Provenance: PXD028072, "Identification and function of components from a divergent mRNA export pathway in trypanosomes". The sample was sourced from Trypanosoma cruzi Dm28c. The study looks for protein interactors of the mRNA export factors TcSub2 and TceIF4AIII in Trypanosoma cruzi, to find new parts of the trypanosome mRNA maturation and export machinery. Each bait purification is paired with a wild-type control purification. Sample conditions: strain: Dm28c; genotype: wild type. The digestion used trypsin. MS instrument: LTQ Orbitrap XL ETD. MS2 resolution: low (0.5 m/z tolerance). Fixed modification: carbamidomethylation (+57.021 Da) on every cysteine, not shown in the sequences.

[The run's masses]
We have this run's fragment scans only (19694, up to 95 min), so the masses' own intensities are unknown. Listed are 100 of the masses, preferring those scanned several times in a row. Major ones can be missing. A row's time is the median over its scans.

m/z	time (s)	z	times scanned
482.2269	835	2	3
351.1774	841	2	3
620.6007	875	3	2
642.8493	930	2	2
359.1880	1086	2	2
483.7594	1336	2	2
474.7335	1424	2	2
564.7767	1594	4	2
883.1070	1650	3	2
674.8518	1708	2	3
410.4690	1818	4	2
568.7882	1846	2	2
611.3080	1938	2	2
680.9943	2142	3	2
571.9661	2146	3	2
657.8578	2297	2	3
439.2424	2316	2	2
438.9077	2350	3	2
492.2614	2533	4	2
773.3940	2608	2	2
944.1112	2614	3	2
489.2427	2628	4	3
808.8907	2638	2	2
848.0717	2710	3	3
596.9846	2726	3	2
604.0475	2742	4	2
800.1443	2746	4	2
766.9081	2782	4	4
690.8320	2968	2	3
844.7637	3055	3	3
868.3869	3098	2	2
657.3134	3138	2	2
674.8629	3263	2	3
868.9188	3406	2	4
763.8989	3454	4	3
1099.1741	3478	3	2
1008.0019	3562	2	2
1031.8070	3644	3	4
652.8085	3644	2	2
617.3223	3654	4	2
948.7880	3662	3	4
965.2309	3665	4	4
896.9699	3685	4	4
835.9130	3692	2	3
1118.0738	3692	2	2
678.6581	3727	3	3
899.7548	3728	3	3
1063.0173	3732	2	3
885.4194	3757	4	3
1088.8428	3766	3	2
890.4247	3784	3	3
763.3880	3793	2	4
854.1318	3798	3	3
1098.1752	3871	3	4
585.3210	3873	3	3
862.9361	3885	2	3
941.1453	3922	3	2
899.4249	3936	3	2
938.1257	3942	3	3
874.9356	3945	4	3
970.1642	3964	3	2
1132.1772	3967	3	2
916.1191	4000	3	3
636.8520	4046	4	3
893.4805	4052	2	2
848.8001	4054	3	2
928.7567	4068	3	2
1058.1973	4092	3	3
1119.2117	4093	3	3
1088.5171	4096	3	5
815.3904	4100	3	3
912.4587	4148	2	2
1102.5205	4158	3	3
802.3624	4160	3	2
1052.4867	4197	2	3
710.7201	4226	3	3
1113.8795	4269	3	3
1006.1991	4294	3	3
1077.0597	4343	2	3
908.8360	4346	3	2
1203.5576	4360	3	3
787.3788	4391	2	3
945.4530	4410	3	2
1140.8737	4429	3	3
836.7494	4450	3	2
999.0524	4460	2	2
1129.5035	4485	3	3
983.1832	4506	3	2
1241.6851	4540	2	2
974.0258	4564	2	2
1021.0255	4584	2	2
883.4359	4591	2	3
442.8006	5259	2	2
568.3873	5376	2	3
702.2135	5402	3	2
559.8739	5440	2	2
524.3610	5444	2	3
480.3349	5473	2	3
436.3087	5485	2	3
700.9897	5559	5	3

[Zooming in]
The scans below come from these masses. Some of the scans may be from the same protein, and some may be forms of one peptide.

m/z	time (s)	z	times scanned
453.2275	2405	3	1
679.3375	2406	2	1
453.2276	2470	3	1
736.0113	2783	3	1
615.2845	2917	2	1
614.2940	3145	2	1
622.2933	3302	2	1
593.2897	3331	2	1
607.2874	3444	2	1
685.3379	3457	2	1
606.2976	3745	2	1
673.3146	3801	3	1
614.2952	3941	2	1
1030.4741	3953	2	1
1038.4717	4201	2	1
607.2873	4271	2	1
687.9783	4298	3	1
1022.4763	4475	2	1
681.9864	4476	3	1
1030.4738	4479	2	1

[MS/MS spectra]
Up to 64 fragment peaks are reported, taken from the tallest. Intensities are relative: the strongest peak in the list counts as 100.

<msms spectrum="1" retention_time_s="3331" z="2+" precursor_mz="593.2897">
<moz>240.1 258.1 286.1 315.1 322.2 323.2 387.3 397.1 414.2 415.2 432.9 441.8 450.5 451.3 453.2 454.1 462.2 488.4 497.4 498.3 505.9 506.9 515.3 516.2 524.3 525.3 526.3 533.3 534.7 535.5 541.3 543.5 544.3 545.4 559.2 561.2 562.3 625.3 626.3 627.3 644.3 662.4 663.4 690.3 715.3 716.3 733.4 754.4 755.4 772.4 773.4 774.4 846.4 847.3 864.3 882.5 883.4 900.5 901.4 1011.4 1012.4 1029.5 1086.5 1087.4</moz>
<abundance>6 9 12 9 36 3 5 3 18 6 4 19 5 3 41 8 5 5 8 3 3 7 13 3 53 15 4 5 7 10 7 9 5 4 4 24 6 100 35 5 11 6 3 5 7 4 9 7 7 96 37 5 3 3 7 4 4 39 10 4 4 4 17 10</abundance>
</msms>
Fragment matches:
* 258.1 = a3
* 286.1 = b3
* 322.2 = y2
* 397.1 = b4-17
* 414.2 = b4
* 415.2 = b4 13C
* 441.8 = y7-18(2+)
* 453.2 = y3
* 454.1 = y3 13C
* 515.3 = y8(2+)
* 524.3 = y4
* 525.3 = y4 13C
* 533.3 = a5
* 561.2 = b5
* 562.3 = b5 13C
* 625.3 = y5
* 626.3 = y5 13C
* 644.3 = b6-18
* 662.4 = b6
* 715.3 = b7-18
* 733.4 = b7
* 754.4 = y6-18
* 755.4 = y6-17
* 772.4 = y6
* 773.4 = y6 13C
* 846.4 = b8-18
* 864.3 = b8
* 882.5 = y7-18
* 883.4 = y7-17
* 900.5 = y7
* 901.4 = y7 13C
* 1012.4 = y8-17
* 1029.5 = y8
* 1086.5 = y9
* 1087.4 = y9 13C
Likeliest peptide: VGEQFTAMFR
Assignment confidence: 99%
Source protein: Tubulin beta chain (P08562)

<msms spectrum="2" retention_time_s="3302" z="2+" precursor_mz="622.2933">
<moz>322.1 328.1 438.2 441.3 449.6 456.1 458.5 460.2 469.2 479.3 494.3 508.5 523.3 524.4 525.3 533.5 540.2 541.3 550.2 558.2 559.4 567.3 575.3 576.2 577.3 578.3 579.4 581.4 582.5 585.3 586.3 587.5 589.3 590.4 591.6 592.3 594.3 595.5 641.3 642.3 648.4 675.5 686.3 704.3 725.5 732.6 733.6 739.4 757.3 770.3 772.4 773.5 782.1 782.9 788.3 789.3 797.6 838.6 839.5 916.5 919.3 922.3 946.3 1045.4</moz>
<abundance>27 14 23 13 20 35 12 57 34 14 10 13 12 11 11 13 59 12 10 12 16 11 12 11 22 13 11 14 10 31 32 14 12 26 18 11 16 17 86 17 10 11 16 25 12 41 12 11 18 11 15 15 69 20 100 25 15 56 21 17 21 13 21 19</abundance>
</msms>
Fragment matches:
* 322.1 = y2
* 328.1 = b3
* 438.2 = b4-18
* 456.1 = b4
* 469.2 = y3
* 523.3 = y8(2+) or y4-17
* 540.2 = y4
* 541.3 = y4 13C
* 585.3 = b5-18
* 641.3 = y5
* 642.3 = y5 13C
* 686.3 = b6-18
* 704.3 = b6
* 757.3 = b7-18
* 770.3 = y6-18
* 788.3 = y6
* 789.3 = y6 13C
* 916.5 = y7
* 922.3 = b8
* 1045.4 = y8
Likeliest peptide: (ac)-VGEQFTAM(ox)FR
Assignment confidence: 85%
Runners-up: something else (15%)
Source protein: Tubulin beta chain (P08562)

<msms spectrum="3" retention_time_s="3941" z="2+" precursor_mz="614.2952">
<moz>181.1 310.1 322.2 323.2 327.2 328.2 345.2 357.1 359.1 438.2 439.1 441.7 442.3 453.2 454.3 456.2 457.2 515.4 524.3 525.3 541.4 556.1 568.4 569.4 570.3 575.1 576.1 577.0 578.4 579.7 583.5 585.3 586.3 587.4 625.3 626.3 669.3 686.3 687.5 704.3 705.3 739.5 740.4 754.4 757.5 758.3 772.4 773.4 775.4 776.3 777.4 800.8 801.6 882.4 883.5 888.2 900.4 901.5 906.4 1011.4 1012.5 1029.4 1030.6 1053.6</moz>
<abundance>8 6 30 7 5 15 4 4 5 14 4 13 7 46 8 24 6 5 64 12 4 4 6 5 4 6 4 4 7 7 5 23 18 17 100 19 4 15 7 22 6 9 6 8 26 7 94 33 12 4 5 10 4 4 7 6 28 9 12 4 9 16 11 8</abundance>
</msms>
Against scan 2, this peptide measures about 16.00 Da lighter. Recurring here: scan 2's b3, b4, b6 and y2. Shifted by that mass: scan 2's b8 to 906.4, y3 to 453.2, y4 to 524.3, y5 to 625.3, y6 to 772.4.
Fragment matches:
* 181.1 = b2-18
* 310.1 = b3-18
* 322.2 = y2
* 328.2 = b3
* 438.2 = b4-18
* 441.7 = y7-18(2+)
* 453.2 = y3
* 454.3 = y3 13C
* 456.2 = b4
* 457.2 = b4 13C
* 515.4 = y8(2+)
* 524.3 = y4
* 525.3 = y4 13C
* 585.3 = b5-18
* 625.3 = y5
* 626.3 = y5 13C
* 686.3 = b6-18
* 687.5 = b6-18 13C
* 704.3 = b6
* 705.3 = b6 13C
* 754.4 = y6-18
* 772.4 = y6
* 773.4 = y6 13C
* 775.4 = b7
* 776.3 = b7 13C
* 882.4 = y7-18
* 883.5 = y7-17
* 900.4 = y7
* 901.5 = y7 13C
* 906.4 = b8
* 1011.4 = y8-18
* 1012.5 = y8-17
* 1029.4 = y8
* 1030.6 = y8 13C
* 1053.6 = b9
Likeliest peptide: (ac)-VGEQFTAMFR
Assignment confidence: 85%
Runners-up: something else (15%)
Source protein: Tubulin beta chain (P08562)

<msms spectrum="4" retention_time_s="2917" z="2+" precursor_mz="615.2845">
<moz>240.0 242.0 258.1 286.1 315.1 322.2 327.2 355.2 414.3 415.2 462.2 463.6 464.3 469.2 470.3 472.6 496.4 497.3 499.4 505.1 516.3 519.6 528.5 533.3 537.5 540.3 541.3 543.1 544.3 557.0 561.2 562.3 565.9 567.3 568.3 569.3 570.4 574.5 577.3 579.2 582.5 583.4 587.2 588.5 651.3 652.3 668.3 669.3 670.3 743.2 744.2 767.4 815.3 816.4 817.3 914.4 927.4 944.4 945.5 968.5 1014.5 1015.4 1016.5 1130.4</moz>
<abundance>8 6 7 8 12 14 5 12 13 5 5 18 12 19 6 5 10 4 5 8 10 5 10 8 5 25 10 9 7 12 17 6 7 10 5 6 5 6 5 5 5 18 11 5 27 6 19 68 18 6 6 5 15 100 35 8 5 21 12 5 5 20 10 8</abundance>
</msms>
Relative to scan 2, the neutral mass is about 14.02 Da lighter. The peaks in common include that scan's y2, y3 and y4.
Fragment matches:
* 258.1 = a3
* 286.1 = b3
* 322.2 = y2
* 414.3 = b4
* 469.2 = y3
* 470.3 = y3 13C
* 533.3 = a5
* 540.3 = y4
* 541.3 = y4 13C
* 561.2 = b5
* 562.3 = b5 13C
* 565.9 = y9(2+)
* 651.3 = y5-18
* 669.3 = y5
* 670.3 = y5 13C
* 816.4 = y6
* 817.3 = y6 13C
* 927.4 = y7-17
* 944.4 = y7
* 945.5 = y7 13C
* 1130.4 = y9
Likeliest peptide: VGEQFT(fo)AM(ox)FR
Assignment confidence: 90%
Source protein: Tubulin beta chain (P08562)

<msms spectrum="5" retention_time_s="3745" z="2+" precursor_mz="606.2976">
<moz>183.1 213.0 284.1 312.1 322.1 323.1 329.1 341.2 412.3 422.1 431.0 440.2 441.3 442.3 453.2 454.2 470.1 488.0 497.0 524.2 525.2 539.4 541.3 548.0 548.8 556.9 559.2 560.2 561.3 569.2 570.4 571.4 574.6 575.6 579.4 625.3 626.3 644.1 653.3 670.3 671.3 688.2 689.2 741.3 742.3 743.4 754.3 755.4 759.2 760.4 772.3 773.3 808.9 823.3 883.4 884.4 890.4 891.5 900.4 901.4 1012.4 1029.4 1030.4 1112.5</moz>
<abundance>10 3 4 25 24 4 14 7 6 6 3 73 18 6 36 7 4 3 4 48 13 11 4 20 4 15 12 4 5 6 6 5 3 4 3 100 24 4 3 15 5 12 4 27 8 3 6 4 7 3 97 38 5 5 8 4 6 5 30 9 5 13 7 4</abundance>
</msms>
Fragment matches: none
Likeliest peptide: unassigned

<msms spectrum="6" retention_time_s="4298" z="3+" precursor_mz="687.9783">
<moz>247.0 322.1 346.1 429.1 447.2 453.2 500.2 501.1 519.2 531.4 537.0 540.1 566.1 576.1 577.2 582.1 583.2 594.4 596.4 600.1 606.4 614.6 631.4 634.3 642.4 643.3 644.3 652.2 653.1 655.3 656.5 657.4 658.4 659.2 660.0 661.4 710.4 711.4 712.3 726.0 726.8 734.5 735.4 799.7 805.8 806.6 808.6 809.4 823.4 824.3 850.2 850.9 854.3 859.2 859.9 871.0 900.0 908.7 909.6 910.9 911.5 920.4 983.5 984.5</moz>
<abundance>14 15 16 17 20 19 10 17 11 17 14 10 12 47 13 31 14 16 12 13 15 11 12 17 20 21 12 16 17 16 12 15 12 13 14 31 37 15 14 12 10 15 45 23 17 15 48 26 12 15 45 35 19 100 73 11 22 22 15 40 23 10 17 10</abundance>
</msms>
Fragment matches:
* 247.0 = b2
* 322.1 = y2
* 346.1 = b3
* 429.1 = b4-18
* 447.2 = b4
* 453.2 = y3
* 576.1 = b5-18
* 577.2 = b5-18 13C
* 582.1 = y4
* 583.2 = y4 13C
* 594.4 = b5
* 600.1 = y9(2+)
* 710.4 = y5
* 711.4 = y5 13C
* 808.6 = y13(2+)
* 823.4 = y6
* 859.2 = y14(2+)
* 871.0 = b15(2+)
* 908.7 = y15(2+)
* 983.5 = y7
* 984.5 = y7 13C
Likeliest peptide: (fo)-M(ox)AVTFVGNNTCIQEMFR
Assignment confidence: 90%
Source protein: Tubulin beta chain (P08562)

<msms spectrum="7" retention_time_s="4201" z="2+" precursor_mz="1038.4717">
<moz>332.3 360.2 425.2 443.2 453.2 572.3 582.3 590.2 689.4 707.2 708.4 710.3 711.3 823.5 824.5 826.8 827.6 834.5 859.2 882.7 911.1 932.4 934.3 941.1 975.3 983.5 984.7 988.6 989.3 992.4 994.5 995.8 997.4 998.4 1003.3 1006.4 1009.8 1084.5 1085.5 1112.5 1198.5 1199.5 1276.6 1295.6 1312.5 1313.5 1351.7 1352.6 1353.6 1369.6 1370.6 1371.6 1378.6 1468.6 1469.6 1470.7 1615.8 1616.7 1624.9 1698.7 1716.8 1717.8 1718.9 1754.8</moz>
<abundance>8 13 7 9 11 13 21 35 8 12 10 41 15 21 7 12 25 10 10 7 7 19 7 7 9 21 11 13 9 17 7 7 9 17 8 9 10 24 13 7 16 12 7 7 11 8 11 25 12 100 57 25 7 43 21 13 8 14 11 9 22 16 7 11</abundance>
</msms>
Against scan 6, this peptide measures about 14.02 Da heavier. Shared peaks include that scan's y3, y4, y5, y6, y7 and y14(2+). Shifted by that mass: scan 6's b3 to 360.2.
Fragment matches:
* 332.3 = a3
* 360.2 = b3
* 443.2 = b4-18
* 453.2 = y3
* 582.3 = y4
* 590.2 = b5-18
* 689.4 = b6-18
* 710.3 = y5
* 711.3 = y5 13C
* 823.5 = y6
* 824.5 = y6 13C
* 859.2 = y14(2+)
* 983.5 = y7
* 992.4 = b9
* 1084.5 = y8
* 1085.5 = y8 13C
* 1198.5 = y9
* 1199.5 = y9 13C
* 1295.6 = y10-17
* 1312.5 = y10
* 1313.5 = y10 13C
* 1351.7 = y11-18
* 1352.6 = y11-17
* 1353.6 = y11-17 13C
* 1369.6 = y11
* 1370.6 = y11 13C
* 1468.6 = y12
* 1469.6 = y12 13C
* 1615.8 = y13
* 1698.7 = y14-18
* 1716.8 = y14
* 1717.8 = y14 13C
* 1754.8 = b15
Likeliest peptide: (ac)-M(ox)AVTFVGNNTCIQEMFR
Assignment confidence: 85%
Runners-up: something else (15%)
Source protein: Tubulin beta chain (P08562)

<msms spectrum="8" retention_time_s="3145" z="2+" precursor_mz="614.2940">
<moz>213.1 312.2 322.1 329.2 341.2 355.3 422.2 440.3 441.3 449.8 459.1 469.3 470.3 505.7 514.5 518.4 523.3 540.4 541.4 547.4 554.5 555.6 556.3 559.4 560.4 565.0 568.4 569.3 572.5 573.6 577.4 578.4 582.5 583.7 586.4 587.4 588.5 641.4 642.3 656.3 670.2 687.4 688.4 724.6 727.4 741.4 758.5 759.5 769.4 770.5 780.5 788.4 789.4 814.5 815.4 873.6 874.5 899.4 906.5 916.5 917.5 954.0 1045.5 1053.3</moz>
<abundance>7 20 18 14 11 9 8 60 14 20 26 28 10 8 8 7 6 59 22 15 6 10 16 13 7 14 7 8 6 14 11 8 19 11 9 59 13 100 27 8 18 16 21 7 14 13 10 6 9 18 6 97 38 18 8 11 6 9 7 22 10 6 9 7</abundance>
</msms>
Relative to scan 2, the neutral mass is about 16.00 Da lighter. Recurring here: that scan's y3, y4, y5, y6, y7 and y8. Moved by the same mass: that scan's b3 to 312.2, b4 to 440.3, b6 to 688.4, b8 to 906.5.
Fragment matches:
* 312.2 = b3
* 422.2 = b4-18
* 440.3 = b4
* 441.3 = b4 13C
* 469.3 = y3
* 470.3 = y3 13C
* 540.4 = y4
* 541.4 = y4 13C
* 569.3 = b5-18
* 587.4 = b5
* 588.5 = b5 13C
* 641.4 = y5
* 642.3 = y5 13C
* 688.4 = b6
* 741.4 = b7-18
* 770.5 = y6-18
* 788.4 = y6
* 789.4 = y6 13C
* 899.4 = y7-17
* 906.5 = b8
* 916.5 = y7
* 917.5 = y7 13C
* 1045.5 = y8
Likeliest peptide: (+26)-VGEQFTAM(ox)FR
Assignment confidence: 90%
Source protein: Tubulin beta chain (P08562)

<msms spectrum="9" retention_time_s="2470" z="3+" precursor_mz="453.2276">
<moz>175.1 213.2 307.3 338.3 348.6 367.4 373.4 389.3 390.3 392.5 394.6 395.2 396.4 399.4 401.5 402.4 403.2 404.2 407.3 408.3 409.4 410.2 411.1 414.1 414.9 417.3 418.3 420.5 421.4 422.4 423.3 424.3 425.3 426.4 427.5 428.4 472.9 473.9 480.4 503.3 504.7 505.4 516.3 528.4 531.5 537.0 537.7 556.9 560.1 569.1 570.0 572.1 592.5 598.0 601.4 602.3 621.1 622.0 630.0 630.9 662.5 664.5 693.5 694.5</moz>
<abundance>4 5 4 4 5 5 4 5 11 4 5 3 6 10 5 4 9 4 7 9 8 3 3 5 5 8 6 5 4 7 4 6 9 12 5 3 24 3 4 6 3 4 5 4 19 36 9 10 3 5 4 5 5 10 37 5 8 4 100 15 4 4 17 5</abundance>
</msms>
Fragment matches:
* 175.1 = y1
* 390.3 = y6-18(2+)
* 399.4 = y6(2+)
* 414.1 = b4
* 472.9 = y7(2+)
* 537.0 = y8(2+)
* 601.4 = y9(2+)
* 630.0 = y10(2+)
Likeliest peptide: VGEQFTAM(ox)FRR
Assignment confidence: 99%
Source protein: Tubulin beta chain (P08562)

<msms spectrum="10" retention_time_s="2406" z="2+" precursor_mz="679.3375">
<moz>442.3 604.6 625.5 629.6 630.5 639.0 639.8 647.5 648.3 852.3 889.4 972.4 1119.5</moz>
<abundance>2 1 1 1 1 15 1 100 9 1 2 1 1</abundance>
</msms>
Fragment matches:
* 442.3 = b4
* 889.4 = b8
Likeliest peptide: RVGEQFTAM(ox)FR
Assignment confidence: 60%
Runners-up: something else (40%)
Source protein: Tubulin beta chain (P08562), if the peptide is right

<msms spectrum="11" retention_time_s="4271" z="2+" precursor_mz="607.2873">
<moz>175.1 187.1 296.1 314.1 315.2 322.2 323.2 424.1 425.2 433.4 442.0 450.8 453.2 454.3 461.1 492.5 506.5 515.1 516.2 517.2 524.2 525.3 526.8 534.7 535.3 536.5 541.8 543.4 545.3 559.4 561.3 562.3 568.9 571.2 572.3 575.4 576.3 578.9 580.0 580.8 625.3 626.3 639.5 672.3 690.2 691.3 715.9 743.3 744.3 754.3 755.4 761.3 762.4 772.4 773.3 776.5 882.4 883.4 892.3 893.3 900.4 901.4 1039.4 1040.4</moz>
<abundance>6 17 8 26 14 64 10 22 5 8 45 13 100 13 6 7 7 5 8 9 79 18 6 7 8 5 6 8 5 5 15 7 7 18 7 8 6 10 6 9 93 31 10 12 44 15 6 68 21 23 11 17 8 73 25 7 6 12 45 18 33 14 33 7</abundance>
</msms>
Against scan 4, the neutral mass is about 15.99 Da lighter. Recurring here: that scan's y2. Shifted by that mass: scan 4's y3 to 453.2, y4 to 524.2.
Fragment matches:
* 175.1 = y1
* 296.1 = b3-18
* 314.1 = b3
* 322.2 = y2
* 424.1 = b4-18
* 442.0 = b4
* 450.8 = y7(2+)
* 453.2 = y3
* 454.3 = y3 13C
* 515.1 = y8(2+)
* 524.2 = y4
* 525.3 = y4 13C
* 534.7 = y9-18(2+)
* 571.2 = b5-18
* 625.3 = y5
* 626.3 = y5 13C
* 672.3 = b6-18
* 690.2 = b6
* 691.3 = b6 13C
* 743.3 = b7-18
* 754.3 = y6-18
* 755.4 = y6-18 13C
* 761.3 = b7
* 762.4 = b7 13C
* 772.4 = y6
* 773.3 = y6 13C
* 882.4 = y7-18
* 883.4 = y7-17
* 892.3 = b8
* 893.3 = b8 13C
* 900.4 = y7
* 901.4 = y7 13C
* 1039.4 = b9
* 1040.4 = b9 13C
Likeliest peptide: (fo)-VGEQFTAMFR
Assignment confidence: 90%
Source protein: Tubulin beta chain (P08562)

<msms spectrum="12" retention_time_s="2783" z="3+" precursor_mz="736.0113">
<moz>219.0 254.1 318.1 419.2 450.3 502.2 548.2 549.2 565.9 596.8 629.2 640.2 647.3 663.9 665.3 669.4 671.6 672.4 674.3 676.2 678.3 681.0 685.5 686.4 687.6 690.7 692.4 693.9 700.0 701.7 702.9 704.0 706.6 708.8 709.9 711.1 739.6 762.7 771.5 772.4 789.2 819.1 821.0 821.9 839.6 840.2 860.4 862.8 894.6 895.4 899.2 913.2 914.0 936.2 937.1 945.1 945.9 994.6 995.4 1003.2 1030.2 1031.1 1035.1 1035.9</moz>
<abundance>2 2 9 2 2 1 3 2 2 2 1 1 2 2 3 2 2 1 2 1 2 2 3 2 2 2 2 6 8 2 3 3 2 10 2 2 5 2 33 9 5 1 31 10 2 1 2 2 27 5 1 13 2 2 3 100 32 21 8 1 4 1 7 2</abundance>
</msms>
Fragment matches:
* 318.1 = b3
* 548.2 = b5-18
* 549.2 = b5-18 13C
* 665.3 = b6
* 771.5 = y12(2+)
* 821.0 = y13(2+)
* 894.6 = y14(2+)
* 945.1 = y15(2+)
* 994.6 = y16(2+)
* 995.4 = y7
* 1030.2 = y17(2+)
Likeliest peptide: M(ox)AVTFVGNNTCIQEM(ox)FRR
Assignment confidence: 99%
Source protein: Tubulin beta chain (P08562)

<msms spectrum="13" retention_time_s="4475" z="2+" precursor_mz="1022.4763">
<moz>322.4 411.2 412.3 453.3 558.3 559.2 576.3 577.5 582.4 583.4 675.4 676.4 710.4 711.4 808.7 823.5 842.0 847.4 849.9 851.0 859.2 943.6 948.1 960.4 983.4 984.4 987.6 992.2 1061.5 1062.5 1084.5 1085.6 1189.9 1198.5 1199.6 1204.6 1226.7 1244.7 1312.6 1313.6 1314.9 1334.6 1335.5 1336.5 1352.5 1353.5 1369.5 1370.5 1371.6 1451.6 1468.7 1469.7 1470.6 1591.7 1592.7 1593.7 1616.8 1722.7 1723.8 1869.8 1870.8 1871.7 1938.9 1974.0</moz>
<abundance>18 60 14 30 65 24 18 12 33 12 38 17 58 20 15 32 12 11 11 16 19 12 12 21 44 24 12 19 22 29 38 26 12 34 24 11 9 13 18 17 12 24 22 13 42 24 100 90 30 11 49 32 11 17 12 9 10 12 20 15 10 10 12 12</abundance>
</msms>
Against scan 6, this peptide measures about 17.98 Da lighter. The peaks in common include scan 6's y2, y3, y4, y5, y6, y7, y13(2+) and y14(2+). Moved by the same mass: that scan's b5 to 576.3.
Fragment matches:
* 322.4 = y2
* 411.2 = b4-18
* 412.3 = b4-18 13C
* 453.3 = y3
* 558.3 = b5-18
* 559.2 = b5-18 13C
* 576.3 = b5
* 582.4 = y4
* 583.4 = y4 13C
* 675.4 = b6
* 676.4 = b6 13C
* 710.4 = y5
* 711.4 = y5 13C
* 808.7 = y13(2+)
* 823.5 = y6
* 859.2 = y14(2+)
* 960.4 = b9
* 983.4 = y7
* 984.4 = y7 13C
* 1061.5 = b10
* 1084.5 = y8
* 1085.6 = y8 13C
* 1198.5 = y9
* 1199.6 = y9 13C
* 1204.6 = b11-17
* 1312.6 = y10
* 1313.6 = y10 13C
* 1334.6 = b12
* 1335.5 = b12 13C
* 1369.5 = y11
* 1370.5 = y11 13C
* 1468.7 = y12
* 1469.7 = y12 13C
* 1591.7 = b14
* 1592.7 = b14 13C
* 1722.7 = b15
* 1869.8 = b16
* 1870.8 = b16 13C
Likeliest peptide: (+26)-MAVTFVGNNTCIQEMFR
Assignment confidence: 85%
Runners-up: something else (15%)
Source protein: Tubulin beta chain (P08562)

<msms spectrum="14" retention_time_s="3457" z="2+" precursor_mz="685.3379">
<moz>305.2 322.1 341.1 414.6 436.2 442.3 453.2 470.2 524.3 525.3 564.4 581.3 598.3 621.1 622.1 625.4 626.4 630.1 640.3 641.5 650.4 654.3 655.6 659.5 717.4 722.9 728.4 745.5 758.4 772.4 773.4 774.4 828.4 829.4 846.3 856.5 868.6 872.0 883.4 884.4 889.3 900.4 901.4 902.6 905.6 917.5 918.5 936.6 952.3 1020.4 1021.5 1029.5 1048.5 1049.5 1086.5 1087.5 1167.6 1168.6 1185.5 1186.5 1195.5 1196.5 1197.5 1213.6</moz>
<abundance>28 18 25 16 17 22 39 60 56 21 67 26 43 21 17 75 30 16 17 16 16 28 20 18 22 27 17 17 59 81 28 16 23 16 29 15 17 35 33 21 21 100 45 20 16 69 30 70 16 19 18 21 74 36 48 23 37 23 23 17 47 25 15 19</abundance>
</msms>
Relative to scan 11, the neutral mass is about 156.10 Da heavier. Shared peaks include scan 11's y2, y3, y4, y5, y6 and y7. Moved by the same mass: that scan's b3 to 470.2 (b4 here), b4 to 598.3 (b5 here), b6 to 846.3 (b7 here), b7 to 917.5 (b8 here), b8 to 1048.5 (b9 here).
Fragment matches:
* 305.2 = y2-17
* 322.1 = y2
* 341.1 = b3
* 436.2 = y3-17
* 442.3 = a4
* 453.2 = y3
* 470.2 = b4
* 524.3 = y4
* 525.3 = y4 13C
* 581.3 = b5-17
* 598.3 = b5
* 625.4 = y5
* 626.4 = y5 13C
* 717.4 = a6
* 745.5 = b6
* 772.4 = y6
* 773.4 = y6 13C
* 828.4 = b7-18
* 846.3 = b7
* 900.4 = y7
* 901.4 = y7 13C
* 917.5 = b8
* 918.5 = b8 13C
* 1029.5 = y8
* 1048.5 = b9
* 1049.5 = b9 13C
* 1086.5 = y9
* 1087.5 = y9 13C
* 1185.5 = y10
* 1186.5 = y10 13C
* 1195.5 = b10
* 1196.5 = b10 13C
Likeliest peptide: (fo)-RVGEQFTAMFR
Assignment confidence: 90%
Source protein: Tubulin beta chain (P08562)

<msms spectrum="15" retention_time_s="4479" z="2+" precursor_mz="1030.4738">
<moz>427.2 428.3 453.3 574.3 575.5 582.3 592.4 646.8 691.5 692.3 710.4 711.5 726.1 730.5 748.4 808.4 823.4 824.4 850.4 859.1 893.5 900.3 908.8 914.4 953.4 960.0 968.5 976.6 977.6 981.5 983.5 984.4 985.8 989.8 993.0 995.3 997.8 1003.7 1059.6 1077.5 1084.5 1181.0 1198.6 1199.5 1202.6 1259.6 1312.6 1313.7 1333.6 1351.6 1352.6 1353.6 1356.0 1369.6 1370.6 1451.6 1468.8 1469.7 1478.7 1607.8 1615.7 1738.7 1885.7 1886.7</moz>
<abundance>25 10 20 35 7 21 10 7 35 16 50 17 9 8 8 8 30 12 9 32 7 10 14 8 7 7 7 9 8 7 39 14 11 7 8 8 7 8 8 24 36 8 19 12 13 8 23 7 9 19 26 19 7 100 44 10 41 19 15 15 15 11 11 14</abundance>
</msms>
Against scan 7, the neutral mass is about 16.00 Da lighter. The peaks in common include scan 7's y7, y8, y9, y10, y11, y12, y13 and y14(2+). Shifted by that mass: that scan's b9 to 976.6, b15 to 1738.7.
Fragment matches:
* 427.2 = b4-18
* 453.3 = y3
* 574.3 = b5-18
* 575.5 = b5-18 13C
* 582.3 = y4
* 592.4 = b5
* 691.5 = b6
* 710.4 = y5
* 711.5 = y5 13C
* 730.5 = b7-18
* 748.4 = b7
* 808.4 = y13(2+)
* 823.4 = y6
* 824.4 = y6 13C
* 859.1 = y14(2+)
* 908.8 = y15(2+)
* 976.6 = b9
* 983.5 = y7
* 984.4 = y7 13C
* 1059.6 = b10-18
* 1077.5 = b10
* 1084.5 = y8
* 1198.6 = y9
* 1199.5 = y9 13C
* 1312.6 = y10
* 1313.7 = y10 13C
* 1333.6 = b12-17
* 1351.6 = y11-18
* 1352.6 = y11-17
* 1353.6 = y11-17 13C
* 1369.6 = y11
* 1370.6 = y11 13C
* 1468.8 = y12
* 1469.7 = y12 13C
* 1478.7 = b13
* 1607.8 = b14
* 1615.7 = y13
* 1738.7 = b15
Likeliest peptide: (ac)-MAVTFVGNNTCIQEMFR
Assignment confidence: 90%
Source protein: Tubulin beta chain (P08562)

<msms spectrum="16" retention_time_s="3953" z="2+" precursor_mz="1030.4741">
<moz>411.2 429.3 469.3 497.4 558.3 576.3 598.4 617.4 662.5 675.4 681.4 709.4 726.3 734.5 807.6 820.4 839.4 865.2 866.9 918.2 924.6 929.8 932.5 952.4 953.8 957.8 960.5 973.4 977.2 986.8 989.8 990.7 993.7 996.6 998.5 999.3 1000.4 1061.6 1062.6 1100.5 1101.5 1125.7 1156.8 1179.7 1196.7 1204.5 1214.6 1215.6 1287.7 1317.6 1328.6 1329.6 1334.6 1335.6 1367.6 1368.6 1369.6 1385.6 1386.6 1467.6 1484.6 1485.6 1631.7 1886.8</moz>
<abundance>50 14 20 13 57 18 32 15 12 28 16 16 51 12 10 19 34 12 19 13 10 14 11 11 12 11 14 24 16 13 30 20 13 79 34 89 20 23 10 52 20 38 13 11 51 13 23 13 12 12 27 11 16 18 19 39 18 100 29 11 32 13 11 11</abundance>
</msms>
Against scan 13, the neutral mass is about 16.00 Da heavier. Recurring here: scan 13's b5, b6, b9, b10 and b12. Moved by the same mass: scan 13's y3 to 469.3, y4 to 598.4, y5 to 726.3, y6 to 839.4, y7 to 999.3.
Fragment matches:
* 411.2 = b4-18
* 429.3 = b4
* 469.3 = y3
* 558.3 = b5-18
* 576.3 = b5
* 598.4 = y4
* 675.4 = b6
* 709.4 = y5-17
* 726.3 = y5
* 839.4 = y6
* 866.9 = y14(2+)
* 932.5 = a9
* 960.5 = b9
* 999.3 = y7
* 1000.4 = y7 13C
* 1061.6 = b10
* 1062.6 = b10 13C
* 1100.5 = y8
* 1101.5 = y8 13C
* 1204.5 = b11-17
* 1214.6 = y9
* 1215.6 = y9 13C
* 1317.6 = b12-17
* 1328.6 = y10
* 1329.6 = y10 13C
* 1334.6 = b12
* 1367.6 = y11-18
* 1368.6 = y11-17
* 1369.6 = y11-17 13C
* 1385.6 = y11
* 1386.6 = y11 13C
* 1484.6 = y12
* 1485.6 = y12 13C
* 1631.7 = y13
Likeliest peptide: (+26)-MAVTFVGNNTCIQEM(ox)FR
Assignment confidence: 85%
Runners-up: something else (15%)
Source protein: Tubulin beta chain (P08562)

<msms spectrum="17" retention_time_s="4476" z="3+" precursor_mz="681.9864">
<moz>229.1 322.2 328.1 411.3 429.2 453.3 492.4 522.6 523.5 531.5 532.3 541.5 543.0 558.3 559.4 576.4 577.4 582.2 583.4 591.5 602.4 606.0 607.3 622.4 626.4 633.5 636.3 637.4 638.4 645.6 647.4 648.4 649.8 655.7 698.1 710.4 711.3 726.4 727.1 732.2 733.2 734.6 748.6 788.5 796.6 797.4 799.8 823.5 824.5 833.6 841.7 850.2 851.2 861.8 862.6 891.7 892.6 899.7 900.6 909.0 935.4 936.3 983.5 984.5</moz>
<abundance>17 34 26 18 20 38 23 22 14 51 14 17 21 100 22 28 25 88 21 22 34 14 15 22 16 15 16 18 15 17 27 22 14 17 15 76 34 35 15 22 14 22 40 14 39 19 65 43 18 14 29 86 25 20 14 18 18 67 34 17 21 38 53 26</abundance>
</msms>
Same neutral mass as scan 13, at another charge and at about the same time. The peaks in common include scan 13's b5, y2, y3, y4, y5, y6 and y7.
Fragment matches:
* 229.1 = b2
* 322.2 = y2
* 328.1 = b3
* 411.3 = b4-18
* 429.2 = b4
* 453.3 = y3
* 492.4 = y7(2+)
* 531.5 = b10(2+)
* 543.0 = y8(2+)
* 576.4 = b5
* 582.2 = y4
* 583.4 = y4 13C
* 602.4 = b11-18(2+)
* 647.4 = a6
* 710.4 = y5
* 711.3 = y5 13C
* 732.2 = b13(2+)
* 796.6 = b14(2+)
* 823.5 = y6
* 824.5 = y6 13C
* 861.8 = b15(2+)
* 983.5 = y7
* 984.5 = y7 13C
Likeliest peptide: (+26)-MAVTFVGNNTCIQEMFR
Assignment confidence: 85%
Runners-up: something else (15%)
Source protein: Tubulin beta chain (P08562)

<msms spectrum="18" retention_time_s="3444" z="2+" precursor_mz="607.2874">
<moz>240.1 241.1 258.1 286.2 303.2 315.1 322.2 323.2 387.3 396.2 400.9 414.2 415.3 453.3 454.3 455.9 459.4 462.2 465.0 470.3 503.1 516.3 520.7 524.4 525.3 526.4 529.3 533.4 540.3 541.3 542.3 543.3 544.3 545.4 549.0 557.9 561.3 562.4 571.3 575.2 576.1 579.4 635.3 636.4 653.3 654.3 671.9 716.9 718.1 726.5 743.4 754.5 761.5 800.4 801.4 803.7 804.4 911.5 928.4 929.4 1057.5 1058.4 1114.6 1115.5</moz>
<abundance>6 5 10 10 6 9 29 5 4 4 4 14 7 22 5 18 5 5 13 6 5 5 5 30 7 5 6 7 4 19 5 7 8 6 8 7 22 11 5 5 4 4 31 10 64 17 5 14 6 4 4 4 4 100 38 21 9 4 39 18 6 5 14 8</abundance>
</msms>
The same precursor as scan 11, but 14 min earlier. A modification may sit on another residue here, which would move the fragments between the two sites. The peaks in common include that scan's b7, y2, y3 and y4.
Fragment matches:
* 258.1 = a3
* 286.2 = b3
* 322.2 = y2
* 396.2 = b4-18
* 400.9 = y6(2+)
* 414.2 = b4
* 453.3 = y3
* 454.3 = y3 13C
* 455.9 = y7-18(2+)
* 465.0 = y7(2+)
* 524.4 = y4
* 525.3 = y4 13C
* 529.3 = y8(2+)
* 543.3 = b5-18
* 544.3 = b5-17
* 557.9 = y9(2+)
* 561.3 = b5
* 562.4 = b5 13C
* 635.3 = y5-18
* 636.4 = y5-18 13C
* 653.3 = y5
* 654.3 = y5 13C
* 743.4 = b7-18
* 761.5 = b7
* 800.4 = y6
* 801.4 = y6 13C
* 911.5 = y7-17
* 928.4 = y7
* 929.4 = y7 13C
* 1057.5 = y8
* 1114.6 = y9
* 1115.5 = y9 13C
Likeliest peptide: VGEQFT(fo)AMFR
Assignment confidence: 90%
Source protein: Tubulin beta chain (P08562)

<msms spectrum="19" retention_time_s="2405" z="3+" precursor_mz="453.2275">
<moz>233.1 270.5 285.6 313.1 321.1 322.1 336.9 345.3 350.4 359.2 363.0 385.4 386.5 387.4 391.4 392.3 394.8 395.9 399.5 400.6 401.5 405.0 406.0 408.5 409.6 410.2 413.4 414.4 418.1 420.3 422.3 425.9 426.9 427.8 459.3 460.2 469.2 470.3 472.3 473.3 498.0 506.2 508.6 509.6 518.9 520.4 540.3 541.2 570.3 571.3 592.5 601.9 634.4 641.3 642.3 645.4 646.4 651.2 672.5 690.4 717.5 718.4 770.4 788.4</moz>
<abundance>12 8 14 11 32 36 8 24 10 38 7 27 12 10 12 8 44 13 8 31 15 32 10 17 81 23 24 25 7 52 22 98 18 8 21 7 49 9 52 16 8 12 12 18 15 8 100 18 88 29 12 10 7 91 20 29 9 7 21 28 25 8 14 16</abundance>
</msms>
Against scan 2, the neutral mass is about 114.09 Da heavier. Recurring here: that scan's y2, y3, y4, y5 and y6. Shifted by that mass: scan 2's b4 to 570.3 (b5 here).
Fragment matches:
* 285.6 = b5(2+)
* 313.1 = b3
* 321.1 = y5(2+)
* 322.1 = y2
* 359.2 = b6(2+)
* 394.8 = y6(2+)
* 409.6 = b7(2+)
* 469.2 = y3
* 470.3 = y3 13C
* 518.9 = b9(2+)
* 540.3 = y4
* 541.2 = y4 13C
* 570.3 = b5
* 571.3 = b5 13C
* 592.5 = b10(2+) or y10-18(2+)
* 641.3 = y5
* 642.3 = y5 13C
* 717.5 = b6
* 718.4 = b6 13C
* 788.4 = y6
Likeliest peptide: RVGEQFTAM(ox)FR
Assignment confidence: 99%
Source protein: Tubulin beta chain (P08562)

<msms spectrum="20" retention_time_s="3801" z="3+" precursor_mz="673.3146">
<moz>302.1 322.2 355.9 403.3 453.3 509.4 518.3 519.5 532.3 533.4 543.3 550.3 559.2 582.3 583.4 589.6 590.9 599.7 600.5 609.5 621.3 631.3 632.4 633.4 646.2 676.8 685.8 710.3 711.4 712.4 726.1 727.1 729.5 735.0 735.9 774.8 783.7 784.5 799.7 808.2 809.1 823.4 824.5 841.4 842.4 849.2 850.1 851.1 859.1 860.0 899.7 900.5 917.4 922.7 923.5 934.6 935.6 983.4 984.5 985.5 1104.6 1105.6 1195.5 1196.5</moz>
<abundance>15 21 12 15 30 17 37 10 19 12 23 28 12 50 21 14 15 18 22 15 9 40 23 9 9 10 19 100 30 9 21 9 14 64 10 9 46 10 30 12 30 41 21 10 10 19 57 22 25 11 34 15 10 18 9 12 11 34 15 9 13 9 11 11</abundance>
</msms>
Compared with scan 17, the neutral mass is about 26.02 Da lighter. Recurring here: that scan's y2, y3, y4, y5, y6 and y7. Shifted by that mass, divided by the ion's charge: scan 17's b3 to 302.1, b4 to 403.3, b5 to 550.3, b10(2+) to 518.3, b14(2+) to 783.7.
Fragment matches:
* 302.1 = b3
* 322.2 = y2
* 355.9 = y5(2+)
* 403.3 = b4
* 453.3 = y3
* 509.4 = b10-18(2+)
* 518.3 = b10(2+)
* 532.3 = b5-18
* 550.3 = b5
* 582.3 = y4
* 583.4 = y4 13C
* 599.7 = y9(2+)
* 631.3 = b6-18
* 685.8 = y11(2+)
* 710.3 = y5
* 711.4 = y5 13C
* 735.0 = y12(2+)
* 783.7 = b14(2+)
* 823.4 = y6
* 824.5 = y6 13C
* 850.1 = y14-18(2+)
* 859.1 = y14(2+)
* 922.7 = b16(2+)
* 934.6 = b9
* 983.4 = y7
* 984.5 = y7 13C
* 1195.5 = b11
Likeliest peptide: MAVTFVGNNTCIQEMFR
Assignment confidence: 99%
Source protein: Tubulin beta chain (P08562)

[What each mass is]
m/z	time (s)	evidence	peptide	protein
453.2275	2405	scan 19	RVGEQFTAM(ox)FR	Tubulin beta chain (P08562)
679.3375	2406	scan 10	RVGEQFTAM(ox)FR (uncertain)	Tubulin beta chain (P08562), if the peptide is right
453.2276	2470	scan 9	VGEQFTAM(ox)FRR	Tubulin beta chain (P08562)
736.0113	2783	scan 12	M(ox)AVTFVGNNTCIQEM(ox)FRR	Tubulin beta chain (P08562)
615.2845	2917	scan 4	VGEQFT(fo)AM(ox)FR	Tubulin beta chain (P08562)
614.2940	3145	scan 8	(+26)-VGEQFTAM(ox)FR	Tubulin beta chain (P08562)
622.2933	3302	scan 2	(ac)-VGEQFTAM(ox)FR	Tubulin beta chain (P08562)
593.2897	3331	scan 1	VGEQFTAMFR	Tubulin beta chain (P08562)
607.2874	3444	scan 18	VGEQFT(fo)AMFR	Tubulin beta chain (P08562)
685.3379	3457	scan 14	(fo)-RVGEQFTAMFR	Tubulin beta chain (P08562)
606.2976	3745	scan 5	unlabelled	-
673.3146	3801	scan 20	MAVTFVGNNTCIQEMFR	Tubulin beta chain (P08562)
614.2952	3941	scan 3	(ac)-VGEQFTAMFR	Tubulin beta chain (P08562)
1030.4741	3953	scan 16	(+26)-MAVTFVGNNTCIQEM(ox)FR	Tubulin beta chain (P08562)
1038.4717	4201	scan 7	(ac)-M(ox)AVTFVGNNTCIQEMFR	Tubulin beta chain (P08562)
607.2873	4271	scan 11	(fo)-VGEQFTAMFR	Tubulin beta chain (P08562)
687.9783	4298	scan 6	(fo)-M(ox)AVTFVGNNTCIQEMFR	Tubulin beta chain (P08562)
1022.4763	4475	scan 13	(+26)-MAVTFVGNNTCIQEMFR	Tubulin beta chain (P08562)
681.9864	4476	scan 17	(+26)-MAVTFVGNNTCIQEMFR	Tubulin beta chain (P08562)
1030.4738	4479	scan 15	(ac)-MAVTFVGNNTCIQEMFR	Tubulin beta chain (P08562)

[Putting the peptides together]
- Scans 1, 2, 3, 4, 6, 7, 8, 9, 11, 12, 13, 14, 15, 16, 17, 18, 19 and 20: 5 peptides of Tubulin beta chain (P08562). These scans cover residues 363-391 of its 442 residues. Scan 10 may belong here too.